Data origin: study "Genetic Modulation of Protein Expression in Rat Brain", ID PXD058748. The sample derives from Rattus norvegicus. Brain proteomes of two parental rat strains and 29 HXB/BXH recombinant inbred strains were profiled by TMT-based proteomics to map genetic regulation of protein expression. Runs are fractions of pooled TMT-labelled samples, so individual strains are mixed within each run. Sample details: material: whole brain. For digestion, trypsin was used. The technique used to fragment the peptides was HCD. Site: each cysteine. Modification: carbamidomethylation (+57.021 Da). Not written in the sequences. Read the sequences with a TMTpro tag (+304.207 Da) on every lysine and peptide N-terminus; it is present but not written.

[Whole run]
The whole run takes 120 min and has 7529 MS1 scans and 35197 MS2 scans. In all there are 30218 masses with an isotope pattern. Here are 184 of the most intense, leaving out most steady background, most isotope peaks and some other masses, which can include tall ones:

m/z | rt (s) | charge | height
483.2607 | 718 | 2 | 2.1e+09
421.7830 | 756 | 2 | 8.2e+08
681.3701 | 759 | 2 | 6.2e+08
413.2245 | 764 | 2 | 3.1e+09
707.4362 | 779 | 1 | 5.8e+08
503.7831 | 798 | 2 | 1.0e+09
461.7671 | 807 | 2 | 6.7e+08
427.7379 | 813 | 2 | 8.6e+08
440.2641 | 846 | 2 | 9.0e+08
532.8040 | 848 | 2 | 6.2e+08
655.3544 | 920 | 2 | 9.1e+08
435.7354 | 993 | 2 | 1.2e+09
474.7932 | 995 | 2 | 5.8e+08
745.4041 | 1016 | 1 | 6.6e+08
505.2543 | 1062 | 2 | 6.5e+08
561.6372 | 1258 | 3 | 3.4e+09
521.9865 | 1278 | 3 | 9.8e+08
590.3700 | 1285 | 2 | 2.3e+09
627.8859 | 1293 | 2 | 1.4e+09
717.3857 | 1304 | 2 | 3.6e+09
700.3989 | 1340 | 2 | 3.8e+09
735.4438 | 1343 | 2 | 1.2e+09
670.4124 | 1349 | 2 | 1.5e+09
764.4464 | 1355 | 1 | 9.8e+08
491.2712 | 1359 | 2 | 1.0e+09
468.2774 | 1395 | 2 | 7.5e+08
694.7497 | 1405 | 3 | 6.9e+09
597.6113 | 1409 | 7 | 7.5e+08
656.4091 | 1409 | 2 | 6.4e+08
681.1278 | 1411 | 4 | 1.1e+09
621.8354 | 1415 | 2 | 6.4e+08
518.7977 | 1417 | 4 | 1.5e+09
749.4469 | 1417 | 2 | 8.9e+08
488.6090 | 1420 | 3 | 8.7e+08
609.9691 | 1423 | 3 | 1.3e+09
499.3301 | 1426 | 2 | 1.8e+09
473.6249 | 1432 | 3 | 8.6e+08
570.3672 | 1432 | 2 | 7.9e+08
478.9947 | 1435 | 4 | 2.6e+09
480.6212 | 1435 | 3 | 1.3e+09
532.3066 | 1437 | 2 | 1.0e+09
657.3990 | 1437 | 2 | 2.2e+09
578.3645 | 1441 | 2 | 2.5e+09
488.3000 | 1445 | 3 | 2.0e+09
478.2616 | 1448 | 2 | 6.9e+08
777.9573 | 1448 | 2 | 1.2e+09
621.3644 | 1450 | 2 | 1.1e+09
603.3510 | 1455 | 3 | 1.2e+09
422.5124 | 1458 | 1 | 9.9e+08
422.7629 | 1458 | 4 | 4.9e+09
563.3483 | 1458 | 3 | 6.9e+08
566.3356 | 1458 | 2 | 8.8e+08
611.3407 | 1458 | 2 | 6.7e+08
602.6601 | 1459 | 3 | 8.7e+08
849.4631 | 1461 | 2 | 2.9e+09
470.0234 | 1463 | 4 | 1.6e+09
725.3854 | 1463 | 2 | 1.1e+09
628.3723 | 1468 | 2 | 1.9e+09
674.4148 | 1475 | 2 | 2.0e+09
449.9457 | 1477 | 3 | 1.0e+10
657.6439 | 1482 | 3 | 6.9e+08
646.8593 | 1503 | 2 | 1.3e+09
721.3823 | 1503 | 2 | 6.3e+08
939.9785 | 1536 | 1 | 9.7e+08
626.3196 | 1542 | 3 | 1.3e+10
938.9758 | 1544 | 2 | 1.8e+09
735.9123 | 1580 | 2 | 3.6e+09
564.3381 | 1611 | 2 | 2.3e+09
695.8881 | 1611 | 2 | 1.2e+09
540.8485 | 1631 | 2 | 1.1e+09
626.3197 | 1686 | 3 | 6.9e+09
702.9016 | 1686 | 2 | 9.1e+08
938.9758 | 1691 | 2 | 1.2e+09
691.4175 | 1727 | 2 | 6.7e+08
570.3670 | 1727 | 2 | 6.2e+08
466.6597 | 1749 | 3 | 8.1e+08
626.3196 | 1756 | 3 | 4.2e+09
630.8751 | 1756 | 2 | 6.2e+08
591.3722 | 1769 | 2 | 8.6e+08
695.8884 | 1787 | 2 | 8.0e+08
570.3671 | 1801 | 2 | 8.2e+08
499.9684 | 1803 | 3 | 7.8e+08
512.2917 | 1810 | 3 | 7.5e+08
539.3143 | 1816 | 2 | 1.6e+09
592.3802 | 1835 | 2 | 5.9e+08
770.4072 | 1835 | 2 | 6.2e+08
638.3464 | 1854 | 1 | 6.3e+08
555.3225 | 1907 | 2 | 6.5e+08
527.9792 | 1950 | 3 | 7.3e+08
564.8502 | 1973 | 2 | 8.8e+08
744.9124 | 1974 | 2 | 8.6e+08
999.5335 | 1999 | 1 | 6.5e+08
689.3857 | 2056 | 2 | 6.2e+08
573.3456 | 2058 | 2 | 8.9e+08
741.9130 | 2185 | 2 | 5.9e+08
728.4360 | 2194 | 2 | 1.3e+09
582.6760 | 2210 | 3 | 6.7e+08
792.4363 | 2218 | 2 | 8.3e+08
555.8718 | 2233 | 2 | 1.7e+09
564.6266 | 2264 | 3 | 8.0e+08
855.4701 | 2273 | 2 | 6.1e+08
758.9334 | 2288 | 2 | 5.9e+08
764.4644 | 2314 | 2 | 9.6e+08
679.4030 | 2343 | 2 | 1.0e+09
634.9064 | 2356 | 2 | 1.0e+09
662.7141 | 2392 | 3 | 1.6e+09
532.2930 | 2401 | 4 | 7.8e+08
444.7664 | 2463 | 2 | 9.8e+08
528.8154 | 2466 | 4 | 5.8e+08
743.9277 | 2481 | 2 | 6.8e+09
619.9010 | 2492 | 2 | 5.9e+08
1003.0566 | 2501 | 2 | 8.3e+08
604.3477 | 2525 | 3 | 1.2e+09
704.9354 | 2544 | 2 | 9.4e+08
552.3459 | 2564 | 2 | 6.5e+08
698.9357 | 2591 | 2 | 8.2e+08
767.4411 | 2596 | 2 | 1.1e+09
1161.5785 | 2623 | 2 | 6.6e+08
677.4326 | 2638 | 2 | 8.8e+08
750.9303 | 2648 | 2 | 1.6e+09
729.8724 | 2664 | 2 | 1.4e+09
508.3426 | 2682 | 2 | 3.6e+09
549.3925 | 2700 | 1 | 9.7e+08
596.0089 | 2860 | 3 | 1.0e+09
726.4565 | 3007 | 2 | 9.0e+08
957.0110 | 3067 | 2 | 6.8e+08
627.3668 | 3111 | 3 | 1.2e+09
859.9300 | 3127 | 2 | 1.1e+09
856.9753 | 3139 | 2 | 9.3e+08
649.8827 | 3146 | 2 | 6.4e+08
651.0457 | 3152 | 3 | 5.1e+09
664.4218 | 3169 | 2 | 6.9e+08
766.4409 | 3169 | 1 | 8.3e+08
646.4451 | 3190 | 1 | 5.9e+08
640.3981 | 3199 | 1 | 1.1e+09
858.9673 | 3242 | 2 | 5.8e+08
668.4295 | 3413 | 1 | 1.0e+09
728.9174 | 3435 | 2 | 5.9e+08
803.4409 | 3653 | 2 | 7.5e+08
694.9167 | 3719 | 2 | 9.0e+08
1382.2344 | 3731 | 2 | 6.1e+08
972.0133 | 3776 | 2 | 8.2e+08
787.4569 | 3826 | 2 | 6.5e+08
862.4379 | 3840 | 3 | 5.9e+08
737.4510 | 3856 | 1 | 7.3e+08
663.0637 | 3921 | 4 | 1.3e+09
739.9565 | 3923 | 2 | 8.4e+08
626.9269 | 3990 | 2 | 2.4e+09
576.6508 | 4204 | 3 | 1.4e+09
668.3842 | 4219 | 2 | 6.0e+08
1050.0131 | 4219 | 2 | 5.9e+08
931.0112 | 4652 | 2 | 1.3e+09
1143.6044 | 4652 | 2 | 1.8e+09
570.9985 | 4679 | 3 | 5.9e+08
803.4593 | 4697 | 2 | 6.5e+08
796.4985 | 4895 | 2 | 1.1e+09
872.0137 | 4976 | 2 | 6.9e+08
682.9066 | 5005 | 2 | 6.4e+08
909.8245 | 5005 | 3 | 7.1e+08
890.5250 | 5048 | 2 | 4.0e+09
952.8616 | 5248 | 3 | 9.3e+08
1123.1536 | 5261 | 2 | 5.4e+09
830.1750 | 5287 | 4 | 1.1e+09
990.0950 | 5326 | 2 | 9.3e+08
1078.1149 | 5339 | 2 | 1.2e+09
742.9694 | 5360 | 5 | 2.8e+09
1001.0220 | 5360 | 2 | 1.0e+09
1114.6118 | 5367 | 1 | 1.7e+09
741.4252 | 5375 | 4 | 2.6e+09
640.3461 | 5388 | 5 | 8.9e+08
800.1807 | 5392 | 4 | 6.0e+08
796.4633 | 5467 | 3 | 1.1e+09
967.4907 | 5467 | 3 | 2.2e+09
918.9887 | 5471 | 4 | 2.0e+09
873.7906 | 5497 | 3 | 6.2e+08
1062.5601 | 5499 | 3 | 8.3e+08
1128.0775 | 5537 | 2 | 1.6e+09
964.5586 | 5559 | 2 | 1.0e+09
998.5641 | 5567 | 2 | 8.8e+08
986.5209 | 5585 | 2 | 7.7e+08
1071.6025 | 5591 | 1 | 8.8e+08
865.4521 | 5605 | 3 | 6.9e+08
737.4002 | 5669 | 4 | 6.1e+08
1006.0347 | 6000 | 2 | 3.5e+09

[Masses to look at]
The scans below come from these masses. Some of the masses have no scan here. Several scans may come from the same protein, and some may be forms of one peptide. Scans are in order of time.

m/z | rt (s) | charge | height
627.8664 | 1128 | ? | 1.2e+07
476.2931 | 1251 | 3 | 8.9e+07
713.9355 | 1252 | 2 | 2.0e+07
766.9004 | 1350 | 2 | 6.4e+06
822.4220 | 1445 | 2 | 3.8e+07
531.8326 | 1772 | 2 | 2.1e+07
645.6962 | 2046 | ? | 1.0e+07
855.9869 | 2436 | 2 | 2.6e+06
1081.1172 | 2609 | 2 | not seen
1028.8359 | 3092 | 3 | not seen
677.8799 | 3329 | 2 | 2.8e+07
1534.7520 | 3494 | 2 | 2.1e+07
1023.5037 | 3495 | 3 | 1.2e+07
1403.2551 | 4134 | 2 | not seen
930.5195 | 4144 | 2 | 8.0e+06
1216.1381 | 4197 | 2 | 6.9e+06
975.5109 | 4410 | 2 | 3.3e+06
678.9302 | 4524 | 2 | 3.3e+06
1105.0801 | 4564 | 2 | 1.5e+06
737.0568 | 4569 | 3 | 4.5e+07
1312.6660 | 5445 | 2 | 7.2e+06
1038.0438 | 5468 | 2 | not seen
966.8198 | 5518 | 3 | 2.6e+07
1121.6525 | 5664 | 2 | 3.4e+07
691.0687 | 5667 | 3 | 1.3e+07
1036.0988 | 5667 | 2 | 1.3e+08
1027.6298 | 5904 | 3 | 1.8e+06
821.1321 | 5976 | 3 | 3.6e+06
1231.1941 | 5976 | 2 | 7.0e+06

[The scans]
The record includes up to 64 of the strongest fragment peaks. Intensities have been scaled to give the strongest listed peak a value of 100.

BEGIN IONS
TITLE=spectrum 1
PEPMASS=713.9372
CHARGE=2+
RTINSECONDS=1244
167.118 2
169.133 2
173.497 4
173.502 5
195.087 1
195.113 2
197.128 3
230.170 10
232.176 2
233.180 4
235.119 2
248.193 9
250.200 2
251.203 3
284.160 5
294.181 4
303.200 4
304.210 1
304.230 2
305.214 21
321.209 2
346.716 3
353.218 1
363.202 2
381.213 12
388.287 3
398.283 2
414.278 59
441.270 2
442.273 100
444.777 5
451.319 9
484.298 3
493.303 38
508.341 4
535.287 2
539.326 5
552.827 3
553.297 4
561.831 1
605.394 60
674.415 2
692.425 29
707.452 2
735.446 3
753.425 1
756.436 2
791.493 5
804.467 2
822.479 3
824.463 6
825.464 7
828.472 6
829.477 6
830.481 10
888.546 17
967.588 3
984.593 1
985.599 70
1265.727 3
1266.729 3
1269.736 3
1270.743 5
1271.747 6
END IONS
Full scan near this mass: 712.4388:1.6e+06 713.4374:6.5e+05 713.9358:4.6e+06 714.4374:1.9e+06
Matched peaks: 451.319 [y1+] | 508.341 [y2+] | 605.394 [y3+] | 692.425 [y4+] | 346.716 [y4++] | 791.493 [y5+] | 888.546 [y6+] | 444.777 [y6++] | 985.599 [y7+] | 493.303 [y7++] | 442.273 [b1+] | 539.326 [b2+] | 735.446 [b4+] | 822.479 [b5+] | 674.415 [y4-H2O+] | 967.588 [y7-H2O+] | 484.298 [y7-H2O++] | 804.467 [b5-H2O+] | 414.278 [a1+] | 707.452 [a4+] | 167.118 [int(PP-CO)] | 169.133 [int(PV-CO)] | 195.113 [int(PP)] | 197.128 [int(PV)] | 284.160 [int(PVS)] | 294.181 [int(PPV)] | 381.213 [int(PPVS)] | 535.287 [int(PPVSPG)] | 305.214 [intact tag]
Best hit: HPPVSPGK
Conf.: near certain
From: Ankyrin 2 (Ank2, A0A0G2KAS9)

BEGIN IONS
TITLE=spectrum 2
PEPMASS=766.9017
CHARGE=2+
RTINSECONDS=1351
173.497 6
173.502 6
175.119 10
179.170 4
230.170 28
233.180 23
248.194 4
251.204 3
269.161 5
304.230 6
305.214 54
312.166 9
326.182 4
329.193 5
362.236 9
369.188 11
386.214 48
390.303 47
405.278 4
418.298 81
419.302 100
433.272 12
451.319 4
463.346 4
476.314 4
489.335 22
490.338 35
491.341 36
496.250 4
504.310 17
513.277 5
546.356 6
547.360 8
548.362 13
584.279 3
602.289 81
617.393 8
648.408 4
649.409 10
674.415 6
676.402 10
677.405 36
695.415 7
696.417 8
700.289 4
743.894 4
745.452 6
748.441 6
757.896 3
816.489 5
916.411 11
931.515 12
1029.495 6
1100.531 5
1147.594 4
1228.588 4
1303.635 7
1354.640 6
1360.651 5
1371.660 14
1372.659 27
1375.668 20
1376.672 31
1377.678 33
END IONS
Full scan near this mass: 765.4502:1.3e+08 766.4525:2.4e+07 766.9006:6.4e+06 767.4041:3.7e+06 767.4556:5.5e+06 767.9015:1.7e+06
Matched peaks: 175.119 [y1+] | 329.193 [y3+] | 386.214 [y4+] | 602.289 [y6+] | 916.411 [y10+] | 1029.495 [y11+] | 1100.531 [y12+] | 362.236 [b1+] | 433.272 [b2+] | 504.310 [b3+] | 617.393 [b4+] | 674.415 [b5+] | 745.452 [b6+] | 816.489 [b7+] | 931.515 [b8+] | 1147.594 [b10+] | 312.166 [y3-NH3+] | 369.188 [y4-NH3+] | 584.279 [y6-H2O+] | 700.289 [y7-NH3+] | 405.278 [a2+] | 476.314 [a3+] | 757.896 [precursor-H2O++] | 305.214 [intact tag]
Best hit: GAALGAADSEGPGR
Conf.: near certain
From: Potassium/sodium hyperpolarization-activated cyclic nucleotide-gated channel 4 (Hcn4, Q9JKA7)

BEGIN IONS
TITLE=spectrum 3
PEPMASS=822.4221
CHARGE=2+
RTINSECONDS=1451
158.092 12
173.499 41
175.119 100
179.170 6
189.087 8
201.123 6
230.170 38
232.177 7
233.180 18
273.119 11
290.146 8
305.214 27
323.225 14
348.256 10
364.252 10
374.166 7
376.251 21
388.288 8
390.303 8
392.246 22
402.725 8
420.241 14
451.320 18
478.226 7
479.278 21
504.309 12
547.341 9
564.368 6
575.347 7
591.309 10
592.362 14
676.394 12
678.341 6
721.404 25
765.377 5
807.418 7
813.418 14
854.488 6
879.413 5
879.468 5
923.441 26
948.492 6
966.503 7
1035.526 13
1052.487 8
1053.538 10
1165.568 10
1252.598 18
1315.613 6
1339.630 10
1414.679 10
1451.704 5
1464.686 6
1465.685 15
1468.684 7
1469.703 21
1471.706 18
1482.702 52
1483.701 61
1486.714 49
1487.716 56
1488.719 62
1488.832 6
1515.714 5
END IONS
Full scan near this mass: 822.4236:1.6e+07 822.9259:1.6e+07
Matched peaks: 175.119 [y1+] | 290.146 [y2+] | 478.226 [y4+] | 591.309 [y5+] | 678.341 [y6+] | 765.377 [y7+] | 923.441 [y9+] | 1052.487 [y10+] | 1165.568 [y11+] | 1252.598 [y12+] | 392.246 [b1+] | 479.278 [b2+] | 592.362 [b3+] | 721.404 [b4+] | 879.468 [b6+] | 966.503 [b7+] | 1053.538 [b8+] | 158.092 [y1-NH3+] | 273.119 [y2-NH3+] | 374.166 [y3-NH3+] | 948.492 [b7-H2O+] | 1035.526 [b8-H2O+] | 1451.704 [b12-H2O+] | 364.252 [a1+] | 564.368 [a3+] | 813.418 [precursor-H2O++] | 305.214 [intact tag]
Best hit: SSLETGSSLSTDR
Conf.: near certain
From: IQ motif and Sec7 domain ArfGEF 1 (Iqsec1, A0ABK0M7V6)

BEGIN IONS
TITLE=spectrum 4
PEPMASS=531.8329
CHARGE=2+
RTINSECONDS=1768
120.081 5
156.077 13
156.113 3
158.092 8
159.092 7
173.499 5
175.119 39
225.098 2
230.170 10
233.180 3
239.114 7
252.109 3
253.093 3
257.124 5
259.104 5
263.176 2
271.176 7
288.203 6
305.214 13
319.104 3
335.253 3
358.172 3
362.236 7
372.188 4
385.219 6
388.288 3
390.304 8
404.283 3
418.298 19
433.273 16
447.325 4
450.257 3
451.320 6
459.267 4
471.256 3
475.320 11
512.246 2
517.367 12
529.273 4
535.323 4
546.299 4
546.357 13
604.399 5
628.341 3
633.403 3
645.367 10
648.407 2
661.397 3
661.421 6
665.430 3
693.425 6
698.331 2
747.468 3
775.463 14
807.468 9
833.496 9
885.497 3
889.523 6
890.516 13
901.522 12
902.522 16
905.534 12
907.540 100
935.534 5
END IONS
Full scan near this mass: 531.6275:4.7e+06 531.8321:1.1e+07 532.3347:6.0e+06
Matched peaks: 175.119 [y1+] | 288.203 [y2+] | 459.267 [y4+] | 546.299 [y5+] | 645.367 [y6+] | 418.298 [b1+] | 517.367 [b2+] | 604.399 [b3+] | 661.421 [b4+] | 775.463 [b5+] | 158.092 [y1-NH3+] | 271.176 [y2-NH3+] | 385.219 [y3-NH3+] | 529.273 [y5-NH3+] | 628.341 [y6-NH3+] | 390.304 [a1+] | 747.468 [a5+] | 259.104 [int(SGN)] | 358.172 [int(VSGN)] | 372.188 [int(SGNL)] | 305.214 [intact tag]
Best hit: IVSGNLR
Conf.: near certain
From: UTP--glucose-1-phosphate uridylyltransferase (Ugp2, A0A9K3Y8H8)

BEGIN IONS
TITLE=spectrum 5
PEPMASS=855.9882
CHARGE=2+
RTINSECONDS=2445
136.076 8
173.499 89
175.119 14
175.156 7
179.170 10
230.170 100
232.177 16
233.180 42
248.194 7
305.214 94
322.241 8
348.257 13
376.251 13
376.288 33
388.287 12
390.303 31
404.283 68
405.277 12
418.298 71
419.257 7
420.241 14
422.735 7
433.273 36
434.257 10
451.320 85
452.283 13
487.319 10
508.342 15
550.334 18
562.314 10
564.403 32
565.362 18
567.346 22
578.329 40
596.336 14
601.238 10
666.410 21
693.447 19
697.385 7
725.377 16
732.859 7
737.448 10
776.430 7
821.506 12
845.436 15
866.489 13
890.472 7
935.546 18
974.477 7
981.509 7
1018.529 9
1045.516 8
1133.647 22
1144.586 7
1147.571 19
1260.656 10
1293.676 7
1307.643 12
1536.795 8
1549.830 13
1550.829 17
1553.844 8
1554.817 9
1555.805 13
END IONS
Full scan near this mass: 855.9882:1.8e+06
Matched peaks: 451.320 [y1+] | 564.403 [y2+] | 693.447 [y3+] | 821.506 [y4+] | 935.546 [y5+] | 1133.647 [y7+] | 1293.676 [y8+] | 418.298 [b1+] | 578.329 [b2+] | 776.430 [b4+] | 890.472 [b5+] | 1018.529 [b6+] | 1147.571 [b7+] | 1260.656 [b8+] | 390.303 [a1+] | 550.334 [a2+] | 305.214 [intact tag]
Best hit: LCPTNQEIK
Conf.: near certain
From: Protein TANC1 (Tanc1, Q6F6B3)

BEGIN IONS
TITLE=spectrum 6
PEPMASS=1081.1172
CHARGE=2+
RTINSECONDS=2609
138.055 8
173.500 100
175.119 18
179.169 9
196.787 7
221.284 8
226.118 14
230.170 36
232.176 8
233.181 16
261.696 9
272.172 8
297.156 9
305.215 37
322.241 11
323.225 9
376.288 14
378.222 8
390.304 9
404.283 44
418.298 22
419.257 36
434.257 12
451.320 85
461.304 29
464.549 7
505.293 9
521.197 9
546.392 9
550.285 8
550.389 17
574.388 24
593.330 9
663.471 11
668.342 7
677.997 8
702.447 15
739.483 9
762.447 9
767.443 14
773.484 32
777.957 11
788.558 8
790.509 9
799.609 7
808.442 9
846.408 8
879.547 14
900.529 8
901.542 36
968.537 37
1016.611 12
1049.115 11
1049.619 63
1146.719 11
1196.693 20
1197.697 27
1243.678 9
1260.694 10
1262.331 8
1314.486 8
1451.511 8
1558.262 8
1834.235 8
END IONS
Matched peaks: 451.320 [y1+] | 550.389 [y2+] | 663.471 [y3+] | 879.547 [y5+] | 1016.611 [y6+] | 1260.694 [y8+] | 404.283 [b1+] | 461.304 [b2+] | 574.388 [b3+] | 702.447 [b4+] | 773.484 [b5+] | 901.542 [b6+] | 1196.693 [y8-CH4SO+] | 1243.678 [y8-NH3+] | 376.288 [a1+] | 546.392 [a3+] | 1049.115 [precursor-CH4SO++] | 297.156 [int(AQP)] | 305.215 [intact tag] | 1197.697 [y8-CH4SO+ M+1]
Best hit: VGLQAQPM(+15.99)HSELVK
Conf.: near certain
From: Ankyrin 2 (Ank2, A0A0G2KAS9)

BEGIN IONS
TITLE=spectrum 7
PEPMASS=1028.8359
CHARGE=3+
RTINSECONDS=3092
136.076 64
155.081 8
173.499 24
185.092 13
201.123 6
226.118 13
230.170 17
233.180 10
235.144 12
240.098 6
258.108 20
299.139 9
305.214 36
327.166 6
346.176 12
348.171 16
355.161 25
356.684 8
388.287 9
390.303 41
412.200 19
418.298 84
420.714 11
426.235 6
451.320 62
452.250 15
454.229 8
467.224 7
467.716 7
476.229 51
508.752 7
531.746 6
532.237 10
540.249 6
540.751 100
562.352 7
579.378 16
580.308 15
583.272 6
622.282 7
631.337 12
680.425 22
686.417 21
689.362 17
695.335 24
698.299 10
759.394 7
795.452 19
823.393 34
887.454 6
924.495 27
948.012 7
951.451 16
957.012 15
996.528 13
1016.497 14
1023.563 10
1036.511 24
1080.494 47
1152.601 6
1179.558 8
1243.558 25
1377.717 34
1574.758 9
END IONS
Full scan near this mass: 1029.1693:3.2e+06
Matched peaks: 451.320 [y1+] | 579.378 [y2+] | 680.425 [y3+] | 795.452 [y4+] | 924.495 [y5+] | 1023.563 [y6+] | 1152.601 [y7+] | 1377.717 [y10+] | 689.362 [y10++] | 452.250 [b1+] | 580.308 [b2+] | 695.335 [b3+] | 823.393 [b4+] | 951.451 [b5+] | 1080.494 [b6+] | 1243.558 [b7+] | 562.352 [y2-NH3+] | 631.337 [b3-CH4SO+] | 759.394 [b4-CH4SO+] | 887.454 [b5-CH4SO+] | 1016.497 [b6-CH4SO+] | 1179.558 [b7-CH4SO+] | 226.118 [int(PGA)] | 240.098 [int(GAE-H2O)] | 258.108 [int(GAE)] | 327.166 [int(TPGA)] | 355.161 [int(PGAE)] | 454.229 [int(PGAEV)] | 583.272 [int(PGAEVE)] | 136.076 [Imm-Y] | 305.214 [intact tag]
Best hit: M(+15.99)QDQQEYYVTTPGAEVEDTQK
Conf.: near certain
From: Ankyrin 2 (Ank2, A0A0G2KAS9)

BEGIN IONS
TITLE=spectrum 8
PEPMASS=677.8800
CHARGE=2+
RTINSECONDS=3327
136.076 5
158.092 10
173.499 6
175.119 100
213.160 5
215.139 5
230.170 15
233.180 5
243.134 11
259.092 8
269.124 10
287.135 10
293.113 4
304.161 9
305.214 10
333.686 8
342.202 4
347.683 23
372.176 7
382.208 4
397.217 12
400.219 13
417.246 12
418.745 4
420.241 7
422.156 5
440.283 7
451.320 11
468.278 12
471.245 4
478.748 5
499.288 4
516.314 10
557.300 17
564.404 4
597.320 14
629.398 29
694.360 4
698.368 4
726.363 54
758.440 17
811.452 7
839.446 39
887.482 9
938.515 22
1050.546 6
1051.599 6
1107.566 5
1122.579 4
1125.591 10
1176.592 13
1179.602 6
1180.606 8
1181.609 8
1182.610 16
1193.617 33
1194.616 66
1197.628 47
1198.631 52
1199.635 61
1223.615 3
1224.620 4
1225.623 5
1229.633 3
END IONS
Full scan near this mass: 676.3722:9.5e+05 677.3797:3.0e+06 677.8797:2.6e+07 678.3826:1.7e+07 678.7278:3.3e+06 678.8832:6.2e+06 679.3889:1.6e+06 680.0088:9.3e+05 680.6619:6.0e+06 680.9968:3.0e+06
Matched peaks: 175.119 [y1+] | 304.161 [y2+] | 417.246 [y3+] | 516.314 [y4+] | 629.398 [y5+] | 758.440 [y6+] | 887.482 [y7+] | 468.278 [b1+] | 597.320 [b2+] | 726.363 [b3+] | 839.446 [b4+] | 938.515 [b5+] | 1051.599 [b6+] | 158.092 [y1-NH3+] | 287.135 [y2-NH3+] | 400.219 [y3-NH3+] | 499.288 [y4-NH3+] | 440.283 [a1+] | 698.368 [a3+] | 811.452 [a4+] | 213.160 [int(IV)] | 215.139 [int(EI-CO)] | 243.134 [int(EI)] | 259.092 [int(EE)] | 342.202 [int(EIV)] | 372.176 [int(EEI)] | 471.245 [int(EEIV)] | 136.076 [Imm-Y] | 305.214 [intact tag]
Best hit: YEEIVLER
Conf.: near certain
From: Disks large homolog 3 (Dlg3, Q62936)

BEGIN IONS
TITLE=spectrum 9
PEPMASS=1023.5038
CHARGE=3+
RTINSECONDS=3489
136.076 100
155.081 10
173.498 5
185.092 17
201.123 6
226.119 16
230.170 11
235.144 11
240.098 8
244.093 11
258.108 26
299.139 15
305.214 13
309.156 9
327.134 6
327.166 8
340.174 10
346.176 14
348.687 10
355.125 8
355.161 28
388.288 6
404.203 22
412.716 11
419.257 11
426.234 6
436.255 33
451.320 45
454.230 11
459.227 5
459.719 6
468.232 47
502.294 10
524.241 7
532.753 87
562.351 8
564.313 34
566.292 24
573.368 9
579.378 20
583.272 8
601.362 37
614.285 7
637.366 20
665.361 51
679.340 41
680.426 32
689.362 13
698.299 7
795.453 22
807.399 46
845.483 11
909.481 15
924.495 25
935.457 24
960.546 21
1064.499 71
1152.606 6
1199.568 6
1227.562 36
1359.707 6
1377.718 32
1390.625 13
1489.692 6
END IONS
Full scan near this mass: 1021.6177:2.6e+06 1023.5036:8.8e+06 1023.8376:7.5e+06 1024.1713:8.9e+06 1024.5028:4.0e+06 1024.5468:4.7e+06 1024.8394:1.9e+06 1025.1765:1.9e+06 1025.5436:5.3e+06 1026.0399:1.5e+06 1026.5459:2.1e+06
Relative to scan 7, this peptide measures about 16.00 Da lighter. The peaks in common include scan 7's y1+, y2+, y3+, y4+, y5+, y7+, y10+ and y10++. Moved by the same mass: scan 7's b1+ to 436.255, b2+ to 564.313, b3+ to 679.340, b4+ to 807.399, b5+ to 935.457.
Matched peaks: 451.320 [y1+] | 579.378 [y2+] | 680.426 [y3+] | 795.453 [y4+] | 924.495 [y5+] | 1152.606 [y7+] | 1377.718 [y10+] | 689.362 [y10++] | 436.255 [b1+] | 564.313 [b2+] | 679.340 [b3+] | 807.399 [b4+] | 935.457 [b5+] | 1064.499 [b6+] | 1227.562 [b7+] | 1390.625 [b8+] | 1489.692 [b9+] | 562.351 [y2-NH3+] | 1359.707 [y10-H2O+] | 1199.568 [a7+] | 155.081 [int(PG)] | 201.123 [int(VT)] | 226.119 [int(PGA)] | 240.098 [int(QE-H2O)] | 244.093 [int(QD)] | 258.108 [int(QE)] | 299.139 [int(YY-CO)] | 327.134 [int(YY)] | 327.166 [int(TPGA)] | 355.161 [int(PGAE)] | 454.230 [int(PGAEV)] | 583.272 [int(PGAEVE)] | 136.076 [Imm-Y] | 305.214 [intact tag]
Best hit: MQDQQEYYVTTPGAEVEDTQK
Conf.: near certain
From: Ankyrin 2 (Ank2, A0A0G2KAS9)

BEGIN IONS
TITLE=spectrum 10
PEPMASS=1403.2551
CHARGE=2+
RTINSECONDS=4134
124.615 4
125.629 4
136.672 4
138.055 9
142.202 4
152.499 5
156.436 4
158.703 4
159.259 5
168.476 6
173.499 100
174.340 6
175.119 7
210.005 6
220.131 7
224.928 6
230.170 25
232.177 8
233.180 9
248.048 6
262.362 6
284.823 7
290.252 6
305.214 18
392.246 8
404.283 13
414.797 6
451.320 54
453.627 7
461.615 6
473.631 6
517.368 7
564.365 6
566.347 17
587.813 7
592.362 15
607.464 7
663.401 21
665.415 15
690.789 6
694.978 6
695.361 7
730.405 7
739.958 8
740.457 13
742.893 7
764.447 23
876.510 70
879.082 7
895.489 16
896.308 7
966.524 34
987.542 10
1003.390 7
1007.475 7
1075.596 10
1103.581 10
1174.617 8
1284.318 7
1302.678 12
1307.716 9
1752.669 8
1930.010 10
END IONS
Matched peaks: 451.320 [y1+] | 566.347 [y2+] | 665.415 [y3+] | 876.510 [y5+] | 1075.596 [y7+] | 392.246 [b1+] | 592.362 [b3+] | 663.401 [b4+] | 764.447 [b5+] | 895.489 [b6+] | 966.524 [b7+] | 1103.581 [b8+] | 1174.617 [b9+] | 1302.678 [b10+] | 695.361 [b11++] | 1930.010 [b16+] | 987.542 [y6-NH3+] | 742.893 [b12-H2O++] | 564.365 [a3+] | 305.214 [intact tag]
Best hit: SSLATMAHAQSLVEAQPNVDK
Conf.: near certain
From: 2-oxoglutarate dehydrogenase complex component E1 (Ogdh, Q5XI78)

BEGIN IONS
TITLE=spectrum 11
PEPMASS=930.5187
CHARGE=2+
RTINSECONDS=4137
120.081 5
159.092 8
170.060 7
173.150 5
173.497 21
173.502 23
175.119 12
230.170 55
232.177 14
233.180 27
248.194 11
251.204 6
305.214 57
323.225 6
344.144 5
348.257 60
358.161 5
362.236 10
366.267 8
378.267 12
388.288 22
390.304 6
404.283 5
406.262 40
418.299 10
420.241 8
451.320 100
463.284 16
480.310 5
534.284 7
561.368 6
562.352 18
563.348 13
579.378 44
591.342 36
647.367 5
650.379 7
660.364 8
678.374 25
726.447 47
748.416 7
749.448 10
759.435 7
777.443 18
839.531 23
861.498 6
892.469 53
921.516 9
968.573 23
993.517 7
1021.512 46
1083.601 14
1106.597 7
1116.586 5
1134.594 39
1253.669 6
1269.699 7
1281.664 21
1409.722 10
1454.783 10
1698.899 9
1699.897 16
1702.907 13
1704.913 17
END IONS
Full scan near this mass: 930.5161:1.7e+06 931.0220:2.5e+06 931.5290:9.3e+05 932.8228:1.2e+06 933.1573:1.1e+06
Matched peaks: 451.320 [y1+] | 579.378 [y2+] | 726.447 [y3+] | 839.531 [y4+] | 968.573 [y5+] | 1083.601 [y6+] | 1269.699 [y8+] | 1454.783 [y10+] | 406.262 [b1+] | 463.284 [b2+] | 591.342 [b3+] | 678.374 [b4+] | 777.443 [b5+] | 892.469 [b6+] | 1021.512 [b7+] | 1134.594 [b8+] | 1281.664 [b9+] | 1409.722 [b10+] | 561.368 [y2-H2O+] | 562.352 [y2-NH3+] | 660.364 [b4-H2O+] | 759.435 [b5-H2O+] | 1116.586 [b8-H2O+] | 378.267 [a1+] | 563.348 [a3+] | 650.379 [a4+] | 749.448 [a5+] | 993.517 [a7+] | 1106.597 [a8+] | 1253.669 [a9+] | 921.516 [precursor-H2O++] | 344.144 [int(VDE)] | 358.161 [int(DEL)] | 120.081 [Imm-F] | 305.214 [intact tag]
Best hit: TGQSVDELFQK
Conf.: near certain
From: RAB24, member RAS oncogene family (Rab24, A0A096MKB0)

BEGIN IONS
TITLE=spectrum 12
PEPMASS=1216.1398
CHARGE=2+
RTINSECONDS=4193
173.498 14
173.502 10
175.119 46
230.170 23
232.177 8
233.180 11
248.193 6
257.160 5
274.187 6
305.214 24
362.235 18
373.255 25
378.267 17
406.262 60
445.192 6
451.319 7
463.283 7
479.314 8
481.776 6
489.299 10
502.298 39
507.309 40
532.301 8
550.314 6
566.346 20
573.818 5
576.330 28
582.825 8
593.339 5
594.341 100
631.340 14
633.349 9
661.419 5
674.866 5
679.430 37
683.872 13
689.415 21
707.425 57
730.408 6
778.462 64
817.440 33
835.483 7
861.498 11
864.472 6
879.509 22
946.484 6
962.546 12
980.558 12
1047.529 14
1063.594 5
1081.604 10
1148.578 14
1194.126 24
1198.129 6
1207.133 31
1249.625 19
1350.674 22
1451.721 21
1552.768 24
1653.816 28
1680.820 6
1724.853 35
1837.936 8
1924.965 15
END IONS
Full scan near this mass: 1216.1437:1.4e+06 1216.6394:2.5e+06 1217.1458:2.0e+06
Matched peaks: 175.119 [y1+] | 274.187 [y2+] | 373.255 [y3+] | 502.298 [y4+] | 631.340 [y5+] | 730.408 [y6+] | 817.440 [y7+] | 946.484 [y8+] | 1047.529 [y9+] | 1148.578 [y10+] | 1249.625 [y11+] | 1350.674 [y12+] | 1451.721 [y13+] | 1552.768 [y14+] | 1653.816 [y15+] | 1724.853 [y16+] | 1837.936 [y17+] | 1924.965 [y18+] | 406.262 [b1+] | 507.309 [b2+] | 594.341 [b3+] | 707.425 [b4+] | 778.462 [b5+] | 879.509 [b6+] | 980.558 [b7+] | 1081.604 [b8+] | 257.160 [y2-NH3+] | 489.299 [b2-H2O+] | 576.330 [b3-H2O+] | 689.415 [b4-H2O+] | 861.498 [b6-H2O+] | 962.546 [b7-H2O+] | 1063.594 [b8-H2O+] | 378.267 [a1+] | 479.314 [a2+] | 566.346 [a3+] | 679.430 [a4+] | 1207.133 [precursor-H2O++] | 445.192 [int(ESVE)] | 305.214 [intact tag]
Best hit: TTSIATTTTTTTESVEEVVR
Conf.: near certain
From: Amyloid-beta precursor protein (App, P08592)

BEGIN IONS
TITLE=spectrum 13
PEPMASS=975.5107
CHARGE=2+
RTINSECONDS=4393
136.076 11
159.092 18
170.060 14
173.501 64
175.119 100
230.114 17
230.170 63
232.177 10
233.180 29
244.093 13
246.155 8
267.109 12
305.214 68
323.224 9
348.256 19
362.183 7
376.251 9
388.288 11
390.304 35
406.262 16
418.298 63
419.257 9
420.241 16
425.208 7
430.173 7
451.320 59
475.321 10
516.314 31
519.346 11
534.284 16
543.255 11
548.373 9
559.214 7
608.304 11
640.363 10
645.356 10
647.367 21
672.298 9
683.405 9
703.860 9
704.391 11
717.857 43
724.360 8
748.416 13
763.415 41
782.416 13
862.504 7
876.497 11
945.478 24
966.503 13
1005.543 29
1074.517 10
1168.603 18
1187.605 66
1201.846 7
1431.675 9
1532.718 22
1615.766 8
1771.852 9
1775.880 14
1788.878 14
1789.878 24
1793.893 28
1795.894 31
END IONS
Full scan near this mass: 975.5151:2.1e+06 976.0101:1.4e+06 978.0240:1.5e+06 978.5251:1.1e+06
Matched peaks: 175.119 [y1+] | 516.314 [y4+] | 645.356 [y5+] | 782.416 [y6+] | 945.478 [y7+] | 1074.517 [y8+] | 1187.605 [y9+] | 1431.675 [y11+] | 1532.718 [y12+] | 418.298 [b1+] | 519.346 [b2+] | 763.415 [b4+] | 876.497 [b5+] | 1005.543 [b6+] | 1168.603 [b7+] | 717.857 [b9++] | 390.304 [a1+] | 966.503 [precursor-H2O++] | 267.109 [int(HE)] | 430.173 [int(EYH)] | 543.255 [int(LEYH)] | 559.214 [int(EYHE)] | 136.076 [Imm-Y] | 305.214 [intact tag]
Best hit: LTEDLEYHELLDR
Conf.: near certain
From: Oxysterol-binding protein (Osbp, D4A9D8)

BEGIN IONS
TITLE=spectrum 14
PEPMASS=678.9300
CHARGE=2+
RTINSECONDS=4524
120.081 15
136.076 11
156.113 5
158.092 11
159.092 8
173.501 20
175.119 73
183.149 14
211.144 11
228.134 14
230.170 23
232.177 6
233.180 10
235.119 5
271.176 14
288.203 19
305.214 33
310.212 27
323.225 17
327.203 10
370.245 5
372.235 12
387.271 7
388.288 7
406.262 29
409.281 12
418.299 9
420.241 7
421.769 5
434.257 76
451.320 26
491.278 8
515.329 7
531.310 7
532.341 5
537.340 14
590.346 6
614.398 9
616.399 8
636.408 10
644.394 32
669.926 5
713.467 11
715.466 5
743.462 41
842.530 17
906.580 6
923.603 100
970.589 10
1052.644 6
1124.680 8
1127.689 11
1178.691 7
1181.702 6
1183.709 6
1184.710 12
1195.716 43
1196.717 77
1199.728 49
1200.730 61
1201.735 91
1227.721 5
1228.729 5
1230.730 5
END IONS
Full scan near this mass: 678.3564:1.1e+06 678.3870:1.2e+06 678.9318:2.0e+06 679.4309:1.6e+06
Matched peaks: 175.119 [y1+] | 288.203 [y2+] | 387.271 [y3+] | 515.329 [y4+] | 614.398 [y5+] | 713.467 [y6+] | 923.603 [y8+] | 434.257 [b1+] | 531.310 [b2+] | 644.394 [b3+] | 743.462 [b4+] | 842.530 [b5+] | 970.589 [b6+] | 158.092 [y1-NH3+] | 271.176 [y2-NH3+] | 370.245 [y3-NH3+] | 906.580 [y8-NH3+] | 406.262 [a1+] | 616.399 [a3+] | 715.466 [a4+] | 669.926 [precursor-H2O++] | 310.212 [int(PIV)] | 327.203 [int(VVQ)] | 409.281 [int(PIVV)] | 537.340 [int(PIVVQ)] | 636.408 [int(PIVVQV)] | 305.214 [intact tag]
Best hit: EPIVVQVLR
Conf.: near certain
From: E3 ubiquitin-protein ligase PDZRN3 (Pdzrn3, P68907)

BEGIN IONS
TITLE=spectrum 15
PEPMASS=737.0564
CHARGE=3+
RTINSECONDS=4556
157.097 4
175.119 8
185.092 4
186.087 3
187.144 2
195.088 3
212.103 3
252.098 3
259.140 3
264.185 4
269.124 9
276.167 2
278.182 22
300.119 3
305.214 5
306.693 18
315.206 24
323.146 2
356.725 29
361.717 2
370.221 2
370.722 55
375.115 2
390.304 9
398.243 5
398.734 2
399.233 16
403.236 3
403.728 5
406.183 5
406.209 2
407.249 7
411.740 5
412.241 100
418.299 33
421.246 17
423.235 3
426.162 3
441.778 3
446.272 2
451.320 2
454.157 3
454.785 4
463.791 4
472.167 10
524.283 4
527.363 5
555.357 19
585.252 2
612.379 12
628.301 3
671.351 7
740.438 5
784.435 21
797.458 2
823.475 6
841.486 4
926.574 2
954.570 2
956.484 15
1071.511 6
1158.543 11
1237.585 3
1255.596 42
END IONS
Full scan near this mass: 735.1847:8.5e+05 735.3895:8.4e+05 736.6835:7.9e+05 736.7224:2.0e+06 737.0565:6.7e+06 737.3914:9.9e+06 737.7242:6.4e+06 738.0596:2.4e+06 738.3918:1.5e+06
Matched peaks: 175.119 [y1+] | 276.167 [y2+] | 423.235 [y3+] | 524.283 [y4+] | 671.351 [y5+] | 784.435 [y6+] | 956.484 [y8+] | 1071.511 [y9+] | 1158.543 [y10+] | 1255.596 [y11+] | 628.301 [y11++] | 418.299 [b1+] | 555.357 [b2+] | 278.182 [b2++] | 612.379 [b3+] | 306.693 [b3++] | 740.438 [b4+] | 370.722 [b4++] | 841.486 [b5+] | 421.246 [b5++] | 954.570 [b6+] | 259.140 [y2-NH3+] | 406.209 [y3-NH3+] | 1237.585 [y11-H2O+] | 361.717 [b4-H2O++] | 823.475 [b5-H2O+] | 412.241 [b5-H2O++] | 390.304 [a1+] | 527.363 [a2+] | 926.574 [a6+] | 157.097 [int(PS-CO)] | 185.092 [int(PS)] | 186.087 [int(GQ)] | 195.088 [int(HG)] | 300.119 [int(PSD)] | 323.146 [int(HGQ)] | 375.115 [int(SDGD)] | 472.167 [int(PSDGD)] | 585.252 [int(PSDGDI)] | 305.214 [intact tag]
Best hit: IHGQTIPSDGDIFTFTR
Conf.: near certain
From: Aldehyde dehydrogenase 1A1 (Aldh1a1, P51647)

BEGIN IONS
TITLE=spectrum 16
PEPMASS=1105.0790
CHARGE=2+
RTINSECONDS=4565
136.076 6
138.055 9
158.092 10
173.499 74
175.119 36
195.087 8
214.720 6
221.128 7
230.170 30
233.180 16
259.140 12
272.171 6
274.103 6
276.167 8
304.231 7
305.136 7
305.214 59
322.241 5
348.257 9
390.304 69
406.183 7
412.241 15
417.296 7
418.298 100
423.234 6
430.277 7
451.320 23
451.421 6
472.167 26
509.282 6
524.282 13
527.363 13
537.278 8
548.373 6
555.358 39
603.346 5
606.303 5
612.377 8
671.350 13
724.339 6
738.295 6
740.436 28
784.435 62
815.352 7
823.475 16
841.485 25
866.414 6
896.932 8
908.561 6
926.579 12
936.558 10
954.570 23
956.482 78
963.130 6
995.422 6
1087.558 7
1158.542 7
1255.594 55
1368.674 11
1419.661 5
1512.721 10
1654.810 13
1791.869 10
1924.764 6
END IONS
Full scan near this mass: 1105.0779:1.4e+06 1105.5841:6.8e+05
Same neutral mass as scan 15, in a different charge state and at about the same time. The peaks in common include that scan's y2+, y3+, y4+, y5+, y6+, y8+, y10+ and y11+.
Matched peaks: 175.119 [y1+] | 276.167 [y2+] | 423.234 [y3+] | 524.282 [y4+] | 671.350 [y5+] | 784.435 [y6+] | 956.482 [y8+] | 1158.542 [y10+] | 1255.594 [y11+] | 1368.674 [y12+] | 1654.810 [y15+] | 1791.869 [y16+] | 418.298 [b1+] | 555.358 [b2+] | 612.377 [b3+] | 740.436 [b4+] | 841.485 [b5+] | 954.570 [b6+] | 158.092 [y1-NH3+] | 259.140 [y2-NH3+] | 823.475 [b5-H2O+] | 936.558 [b6-H2O+] | 390.304 [a1+] | 527.363 [a2+] | 926.579 [a6+] | 195.087 [int(HG)] | 472.167 [int(PSDGD)] | 305.214 [intact tag]
Best hit: IHGQTIPSDGDIFTFTR
Conf.: near certain
From: Aldehyde dehydrogenase 1A1 (Aldh1a1, P51647)

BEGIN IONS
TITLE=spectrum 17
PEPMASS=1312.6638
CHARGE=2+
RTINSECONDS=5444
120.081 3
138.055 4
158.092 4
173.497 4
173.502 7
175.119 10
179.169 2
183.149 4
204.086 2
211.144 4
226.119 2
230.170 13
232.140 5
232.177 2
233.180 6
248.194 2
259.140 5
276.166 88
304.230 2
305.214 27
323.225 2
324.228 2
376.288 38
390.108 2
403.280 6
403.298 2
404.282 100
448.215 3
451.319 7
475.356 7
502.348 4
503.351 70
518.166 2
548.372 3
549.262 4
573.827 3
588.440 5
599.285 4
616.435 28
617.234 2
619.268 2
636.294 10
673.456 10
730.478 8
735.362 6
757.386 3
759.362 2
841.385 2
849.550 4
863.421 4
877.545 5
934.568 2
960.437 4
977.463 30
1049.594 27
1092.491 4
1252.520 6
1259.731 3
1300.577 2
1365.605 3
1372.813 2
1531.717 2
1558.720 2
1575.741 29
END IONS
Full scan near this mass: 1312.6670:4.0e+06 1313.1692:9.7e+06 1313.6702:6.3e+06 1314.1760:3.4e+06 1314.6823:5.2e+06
Matched peaks: 175.119 [y1+] | 276.166 [y2+] | 448.215 [y4+] | 549.262 [y5+] | 636.294 [y6+] | 735.362 [y7+] | 863.421 [y8+] | 977.463 [y9+] | 1092.491 [y10+] | 1252.520 [y11+] | 1365.605 [y12+] | 1575.741 [y14+] | 404.282 [b1+] | 503.351 [b2+] | 616.435 [b3+] | 673.456 [b4+] | 730.478 [b5+] | 877.545 [b6+] | 934.568 [b7+] | 1049.594 [b8+] | 1259.731 [b10+] | 1372.813 [b11+] | 158.092 [y1-NH3+] | 259.140 [y2-NH3+] | 619.268 [y6-NH3+] | 960.437 [y9-NH3+] | 1558.720 [y14-NH3+] | 376.288 [a1+] | 475.356 [a2+] | 588.440 [a3+] | 849.550 [a6+] | 183.149 [int(PL-CO)] | 211.144 [int(PL)] | 324.228 [int(PLI)] | 390.108 [int(CDN)] | 518.166 [int(CDNQ)] | 599.285 [int(PLICD)] | 120.081 [Imm-F] | 305.214 [intact tag]
Best hit: VVIGGFGDPLICDNQVSTGDTR
Conf.: near certain
From: Agrin (Agrn, F1LPF2)

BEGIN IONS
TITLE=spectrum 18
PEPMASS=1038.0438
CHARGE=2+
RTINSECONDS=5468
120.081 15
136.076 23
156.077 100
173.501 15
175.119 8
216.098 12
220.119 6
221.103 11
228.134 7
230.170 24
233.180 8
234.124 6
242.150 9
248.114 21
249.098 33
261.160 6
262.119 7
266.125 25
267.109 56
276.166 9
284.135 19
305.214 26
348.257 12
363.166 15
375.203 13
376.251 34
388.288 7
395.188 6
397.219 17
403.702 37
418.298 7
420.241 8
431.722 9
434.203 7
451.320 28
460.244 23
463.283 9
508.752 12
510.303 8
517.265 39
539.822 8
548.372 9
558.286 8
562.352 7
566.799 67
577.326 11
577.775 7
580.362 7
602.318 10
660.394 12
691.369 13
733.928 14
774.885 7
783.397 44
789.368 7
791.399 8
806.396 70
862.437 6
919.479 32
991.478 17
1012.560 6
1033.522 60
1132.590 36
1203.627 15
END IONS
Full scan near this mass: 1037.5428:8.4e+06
Matched peaks: 156.077 [y1+] | 284.135 [y2+] | 397.219 [y3+] | 510.303 [y4+] | 376.251 [b1+] | 463.283 [b2+] | 577.326 [b3+] | 691.369 [b4+] | 806.396 [b5+] | 919.479 [b6+] | 1033.522 [b7+] | 1132.590 [b8+] | 1203.627 [b9+] | 266.125 [y2-H2O+] | 267.109 [y2-NH3+] | 789.368 [b5-NH3+] | 348.257 [a1+] | 216.098 [int(TN)] | 228.134 [int(LN)] | 234.124 [int(NF-CO)] | 242.150 [int(LQ)] | 261.160 [int(FL)] | 262.119 [int(NF)] | 363.166 [int(TNF)] | 375.203 [int(NFL)] | 434.203 [int(ATNF)] | 120.081 [Imm-F] | 305.214 [intact tag]
Best hit: ASNNDLNVATNFLLQH
Conf.: near certain
From: Ubiquitin-associated domain-containing protein 2 (Ubac2, F7FKE7)

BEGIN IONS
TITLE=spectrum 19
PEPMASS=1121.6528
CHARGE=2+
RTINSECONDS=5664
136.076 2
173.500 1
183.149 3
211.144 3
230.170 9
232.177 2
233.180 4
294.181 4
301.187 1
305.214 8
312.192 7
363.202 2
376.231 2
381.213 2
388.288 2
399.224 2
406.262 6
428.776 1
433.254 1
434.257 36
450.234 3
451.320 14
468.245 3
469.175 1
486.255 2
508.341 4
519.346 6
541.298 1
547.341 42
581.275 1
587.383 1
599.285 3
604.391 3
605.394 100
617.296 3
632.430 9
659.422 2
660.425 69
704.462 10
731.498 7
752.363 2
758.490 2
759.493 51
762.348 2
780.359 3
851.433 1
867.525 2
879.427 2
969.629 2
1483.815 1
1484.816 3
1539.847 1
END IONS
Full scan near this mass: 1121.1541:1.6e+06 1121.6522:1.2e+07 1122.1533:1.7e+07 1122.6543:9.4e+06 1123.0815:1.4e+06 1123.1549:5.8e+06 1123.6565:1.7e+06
Matched peaks: 451.320 [y1+] | 508.341 [y2+] | 605.394 [y3+] | 704.462 [y4+] | 867.525 [y5+] | 1483.815 [y11+] | 434.257 [b1+] | 547.341 [b2+] | 660.425 [b3+] | 759.493 [b4+] | 969.629 [b6+] | 587.383 [y3-H2O+] | 406.262 [a1+] | 519.346 [a2+] | 632.430 [a3+] | 731.498 [a4+] | 183.149 [int(PL-CO)] | 211.144 [int(PL)] | 294.181 [int(PLT-H2O)] | 312.192 [int(PLT)] | 399.224 [int(PLTS)] | 469.175 [int(SSMY)] | 486.255 [int(PLTSS)] | 617.296 [int(PLTSSM)] | 136.076 [Imm-Y] | 305.214 [intact tag]
Best hit: ELLVPLTSSMYVPGK
Conf.: near certain
From: Prefoldin subunit 5 (Pfdn5_predicted, A6KCU4)

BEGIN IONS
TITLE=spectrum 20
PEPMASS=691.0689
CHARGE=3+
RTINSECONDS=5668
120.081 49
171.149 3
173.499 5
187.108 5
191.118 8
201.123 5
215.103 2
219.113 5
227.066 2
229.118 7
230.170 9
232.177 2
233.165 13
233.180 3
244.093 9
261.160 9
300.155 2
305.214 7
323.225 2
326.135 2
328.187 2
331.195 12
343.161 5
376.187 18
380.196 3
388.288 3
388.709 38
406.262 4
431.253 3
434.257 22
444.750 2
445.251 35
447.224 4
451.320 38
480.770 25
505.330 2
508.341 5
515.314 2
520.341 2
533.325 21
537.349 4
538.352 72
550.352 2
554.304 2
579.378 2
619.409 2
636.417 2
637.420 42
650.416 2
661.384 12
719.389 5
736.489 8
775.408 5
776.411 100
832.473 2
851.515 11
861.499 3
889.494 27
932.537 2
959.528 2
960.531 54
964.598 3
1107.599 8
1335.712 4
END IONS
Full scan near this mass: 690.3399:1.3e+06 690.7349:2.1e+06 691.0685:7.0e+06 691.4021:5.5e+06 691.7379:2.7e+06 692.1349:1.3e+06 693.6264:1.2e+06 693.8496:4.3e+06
Matched peaks: 451.320 [y1+] | 538.352 [y2+] | 637.420 [y3+] | 736.489 [y4+] | 851.515 [y5+] | 964.598 [y6+] | 434.257 [b1+] | 533.325 [b2+] | 661.384 [b3+] | 776.411 [b4+] | 889.494 [b5+] | 960.531 [b6+] | 1107.599 [b7+] | 1335.712 [b9+] | 520.341 [y2-H2O+] | 619.409 [y3-H2O+] | 515.314 [b2-H2O+] | 406.262 [a1+] | 505.330 [a2+] | 861.499 [a5+] | 932.537 [a6+] | 187.108 [int(VS)] | 191.118 [int(AF-CO)] | 201.123 [int(DL-CO)] | 215.103 [int(DV)] | 219.113 [int(AF)] | 229.118 [int(DL)] | 233.165 [int(FL-CO)] | 244.093 [int(QD)] | 261.160 [int(FL)] | 300.155 [int(DLA)] | 328.187 [int(LDV)] | 343.161 [int(VQD)] | 376.187 [int(FLD)] | 447.224 [int(DLAF)] | 120.081 [Imm-F] | 305.214 [intact tag]
Best hit: EVQDLAFLDVVSK
Conf.: near certain
From: Rap1 GTPase-GDP dissociation stimulator 1 (Rap1gds1, A0A0G2K1D2)

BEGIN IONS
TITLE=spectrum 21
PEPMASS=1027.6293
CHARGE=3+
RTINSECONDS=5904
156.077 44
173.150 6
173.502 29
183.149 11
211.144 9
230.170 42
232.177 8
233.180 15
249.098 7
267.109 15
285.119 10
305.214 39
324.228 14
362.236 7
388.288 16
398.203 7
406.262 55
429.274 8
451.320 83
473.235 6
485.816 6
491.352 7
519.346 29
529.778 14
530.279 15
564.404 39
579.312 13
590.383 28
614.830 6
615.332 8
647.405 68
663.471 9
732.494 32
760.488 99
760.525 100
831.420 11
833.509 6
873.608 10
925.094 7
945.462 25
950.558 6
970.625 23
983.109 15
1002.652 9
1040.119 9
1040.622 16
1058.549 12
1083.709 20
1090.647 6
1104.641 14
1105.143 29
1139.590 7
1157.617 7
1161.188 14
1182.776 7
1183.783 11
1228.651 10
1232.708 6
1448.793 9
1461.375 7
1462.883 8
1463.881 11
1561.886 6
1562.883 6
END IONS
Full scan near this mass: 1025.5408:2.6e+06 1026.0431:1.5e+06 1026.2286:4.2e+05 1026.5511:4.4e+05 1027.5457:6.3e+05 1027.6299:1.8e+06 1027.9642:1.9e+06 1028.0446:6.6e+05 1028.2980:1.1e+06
Matched peaks: 451.320 [y1+] | 564.404 [y2+] | 663.471 [y3+] | 760.525 [y4+] | 873.608 [y5+] | 1002.652 [y6+] | 1232.708 [y8+] | 406.262 [b1+] | 519.346 [b2+] | 590.383 [b3+] | 647.405 [b4+] | 760.488 [b5+] | 970.625 [b7+] | 1083.709 [b8+] | 1182.776 [b9+] | 925.094 [b12++] | 1040.119 [b14++] | 1104.641 [b15++] | 1161.188 [b16++] | 491.352 [a2+] | 732.494 [a5+] | 183.149 [int(LP-CO)] | 211.144 [int(LP)] | 324.228 [int(LPL)] | 305.214 [intact tag] | 1040.622 [b14++ M+1] | 1105.143 [b15++ M+1] | 1183.783 [b9+ M+1]
Best hit: TLAGLPLLVAYKDDEIPVLK
Conf.: near certain
From: Eukaryotic translation initiation factor 5B (Eif5b, B2GUV7)

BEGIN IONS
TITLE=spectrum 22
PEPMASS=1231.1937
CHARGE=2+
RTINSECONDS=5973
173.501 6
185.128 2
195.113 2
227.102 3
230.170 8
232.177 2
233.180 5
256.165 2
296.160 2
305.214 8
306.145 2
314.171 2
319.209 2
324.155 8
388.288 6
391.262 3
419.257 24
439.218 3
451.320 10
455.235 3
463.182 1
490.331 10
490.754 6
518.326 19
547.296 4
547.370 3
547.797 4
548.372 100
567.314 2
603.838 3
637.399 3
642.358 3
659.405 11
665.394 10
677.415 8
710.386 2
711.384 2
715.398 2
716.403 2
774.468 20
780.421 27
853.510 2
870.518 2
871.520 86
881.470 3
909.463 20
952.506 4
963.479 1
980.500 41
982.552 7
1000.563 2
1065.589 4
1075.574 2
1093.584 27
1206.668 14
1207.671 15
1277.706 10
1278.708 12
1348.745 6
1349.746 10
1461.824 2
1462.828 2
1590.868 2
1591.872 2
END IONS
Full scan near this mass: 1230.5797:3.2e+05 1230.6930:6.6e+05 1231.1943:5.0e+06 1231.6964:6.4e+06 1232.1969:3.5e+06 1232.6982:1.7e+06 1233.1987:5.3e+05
Matched peaks: 451.320 [y1+] | 548.372 [y2+] | 677.415 [y3+] | 774.468 [y4+] | 871.520 [y5+] | 1000.563 [y6+] | 419.257 [b1+] | 518.326 [b2+] | 665.394 [b3+] | 780.421 [b4+] | 909.463 [b5+] | 980.500 [b6+] | 1093.584 [b7+] | 1206.668 [b8+] | 1277.706 [b9+] | 1348.745 [b10+] | 1461.824 [b11+] | 1590.868 [b12+] | 659.405 [y3-H2O+] | 853.510 [y5-H2O+] | 982.552 [y6-H2O+] | 963.479 [b6-NH3+] | 1075.574 [b7-H2O+] | 391.262 [a1+] | 490.331 [a2+] | 637.399 [a3+] | 881.470 [a5+] | 952.506 [a6+] | 1065.589 [a7+] | 185.128 [int(AI)] | 195.113 [int(PP)] | 227.102 [int(EP)] | 256.165 [int(LAA)] | 296.160 [int(EAI-H2O)] | 306.145 [int(EPP-H2O)] | 314.171 [int(EAI)] | 324.155 [int(EPP)] | 463.182 [int(FDEA)] | 305.214 [intact tag] | 1207.671 [b8+ M+1] | 1278.708 [b9+ M+1] | 1462.828 [b11+ M+1] | 1591.872 [b12+ M+1]
Best hit: NVFDEAILAALEPPEPK
Conf.: near certain
From: Cell division control protein 42 homolog (Cdc42, Q8CFN2)

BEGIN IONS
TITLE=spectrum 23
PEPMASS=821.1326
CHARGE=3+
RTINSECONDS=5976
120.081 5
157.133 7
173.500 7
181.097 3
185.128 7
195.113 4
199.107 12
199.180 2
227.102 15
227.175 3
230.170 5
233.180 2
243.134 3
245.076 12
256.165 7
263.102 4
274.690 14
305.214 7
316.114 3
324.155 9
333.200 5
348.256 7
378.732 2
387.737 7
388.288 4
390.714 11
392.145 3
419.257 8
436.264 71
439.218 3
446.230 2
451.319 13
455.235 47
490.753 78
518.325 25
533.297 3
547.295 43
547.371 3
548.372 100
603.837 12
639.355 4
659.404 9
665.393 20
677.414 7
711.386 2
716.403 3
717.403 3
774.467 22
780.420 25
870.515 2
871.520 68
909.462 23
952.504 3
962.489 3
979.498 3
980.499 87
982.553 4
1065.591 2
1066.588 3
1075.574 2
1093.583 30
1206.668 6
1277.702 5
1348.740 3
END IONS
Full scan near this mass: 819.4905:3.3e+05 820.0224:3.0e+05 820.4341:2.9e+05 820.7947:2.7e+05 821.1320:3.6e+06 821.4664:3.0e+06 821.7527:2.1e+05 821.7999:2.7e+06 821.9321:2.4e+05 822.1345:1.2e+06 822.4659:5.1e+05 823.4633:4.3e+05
Same neutral mass as scan 22, at another charge and at about the same time. Recurring here: scan 22's b8+, b9+, b10+, y1+, y2+, y3+, y4+ and y5+.
Matched peaks: 451.319 [y1+] | 548.372 [y2+] | 274.690 [y2++] | 677.414 [y3+] | 774.467 [y4+] | 387.737 [y4++] | 871.520 [y5+] | 436.264 [y5++] | 419.257 [b1+] | 518.325 [b2+] | 665.393 [b3+] | 780.420 [b4+] | 909.462 [b5+] | 980.499 [b6+] | 1093.583 [b7+] | 1206.668 [b8+] | 1277.702 [b9+] | 1348.740 [b10+] | 659.404 [y3-H2O+] | 378.732 [y4-H2O++] | 982.553 [y6-H2O+] | 962.489 [b6-H2O+] | 1075.574 [b7-H2O+] | 952.504 [a6+] | 1065.591 [a7+] | 157.133 [int(AI-CO)] | 185.128 [int(AI)] | 195.113 [int(PP)] | 199.107 [int(EP-CO)] | 199.180 [int(IL-CO)] | 227.102 [int(EP)] | 227.175 [int(IL)] | 243.134 [int(LE)] | 245.076 [int(DE)] | 256.165 [int(LAA)] | 263.102 [int(FD)] | 316.114 [int(DEA)] | 324.155 [int(EPP)] | 392.145 [int(FDE)] | 120.081 [Imm-F] | 305.214 [intact tag] | 1066.588 [a7+ M+1]
Best hit: NVFDEAILAALEPPEPK
Conf.: near certain
From: Cell division control protein 42 homolog (Cdc42, Q8CFN2)

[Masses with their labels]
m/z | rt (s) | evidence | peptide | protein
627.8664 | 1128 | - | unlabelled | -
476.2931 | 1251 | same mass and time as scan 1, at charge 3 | HPPVSPGK | Ank2
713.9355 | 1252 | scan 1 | HPPVSPGK | Ank2
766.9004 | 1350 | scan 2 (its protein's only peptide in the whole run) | GAALGAADSEGPGR | Hcn4 (rests on one peptide)
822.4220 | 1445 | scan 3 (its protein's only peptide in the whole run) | SSLETGSSLSTDR | Iqsec1 (rests on one peptide)
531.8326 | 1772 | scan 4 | IVSGNLR | Ugp2
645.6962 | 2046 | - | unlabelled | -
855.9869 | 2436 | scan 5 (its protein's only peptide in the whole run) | LCPTNQEIK | Tanc1 (rests on one peptide)
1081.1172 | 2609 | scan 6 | VGLQAQPM(+15.99)HSELVK | Ank2
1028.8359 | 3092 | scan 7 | M(+15.99)QDQQEYYVTTPGAEVEDTQK | Ank2
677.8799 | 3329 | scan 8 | YEEIVLER | Dlg3
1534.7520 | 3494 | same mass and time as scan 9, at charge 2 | MQDQQEYYVTTPGAEVEDTQK | Ank2
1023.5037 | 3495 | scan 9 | MQDQQEYYVTTPGAEVEDTQK | Ank2
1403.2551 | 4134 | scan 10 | SSLATMAHAQSLVEAQPNVDK | Ogdh
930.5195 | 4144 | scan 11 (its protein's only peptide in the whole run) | TGQSVDELFQK | Rab24 (rests on one peptide)
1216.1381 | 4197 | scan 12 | TTSIATTTTTTTESVEEVVR | App
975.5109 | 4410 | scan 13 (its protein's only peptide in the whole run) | LTEDLEYHELLDR | Osbp (rests on one peptide)
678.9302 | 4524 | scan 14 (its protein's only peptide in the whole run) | EPIVVQVLR | Pdzrn3 (rests on one peptide)
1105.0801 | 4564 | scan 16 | IHGQTIPSDGDIFTFTR | Aldh1a1
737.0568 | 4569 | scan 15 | IHGQTIPSDGDIFTFTR | Aldh1a1
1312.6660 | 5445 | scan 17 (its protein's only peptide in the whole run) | VVIGGFGDPLICDNQVSTGDTR | Agrn (rests on one peptide)
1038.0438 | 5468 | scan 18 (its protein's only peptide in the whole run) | ASNNDLNVATNFLLQH | Ubac2 (rests on one peptide)
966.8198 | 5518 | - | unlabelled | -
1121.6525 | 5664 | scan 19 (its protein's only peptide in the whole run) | ELLVPLTSSMYVPGK | Prefoldin subunit 5 (A6KCU4) (rests on one peptide)
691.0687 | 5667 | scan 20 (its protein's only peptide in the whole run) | EVQDLAFLDVVSK | Rap1gds1 (rests on one peptide)
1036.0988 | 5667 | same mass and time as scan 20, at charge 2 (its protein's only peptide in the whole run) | EVQDLAFLDVVSK | Rap1gds1 (rests on one peptide)
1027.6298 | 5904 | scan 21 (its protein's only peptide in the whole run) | TLAGLPLLVAYKDDEIPVLK | Eif5b (rests on one peptide)
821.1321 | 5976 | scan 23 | NVFDEAILAALEPPEPK | Cdc42
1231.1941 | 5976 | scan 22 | NVFDEAILAALEPPEPK | Cdc42

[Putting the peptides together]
- Scans 1, 6, 7 and 9: 3 peptides of Ankyrin 2 (Ank2, A0A0G2KAS9). These scans cover residues 1209-1222, 1933-1940 and 3762-3782 of its 4013 residues.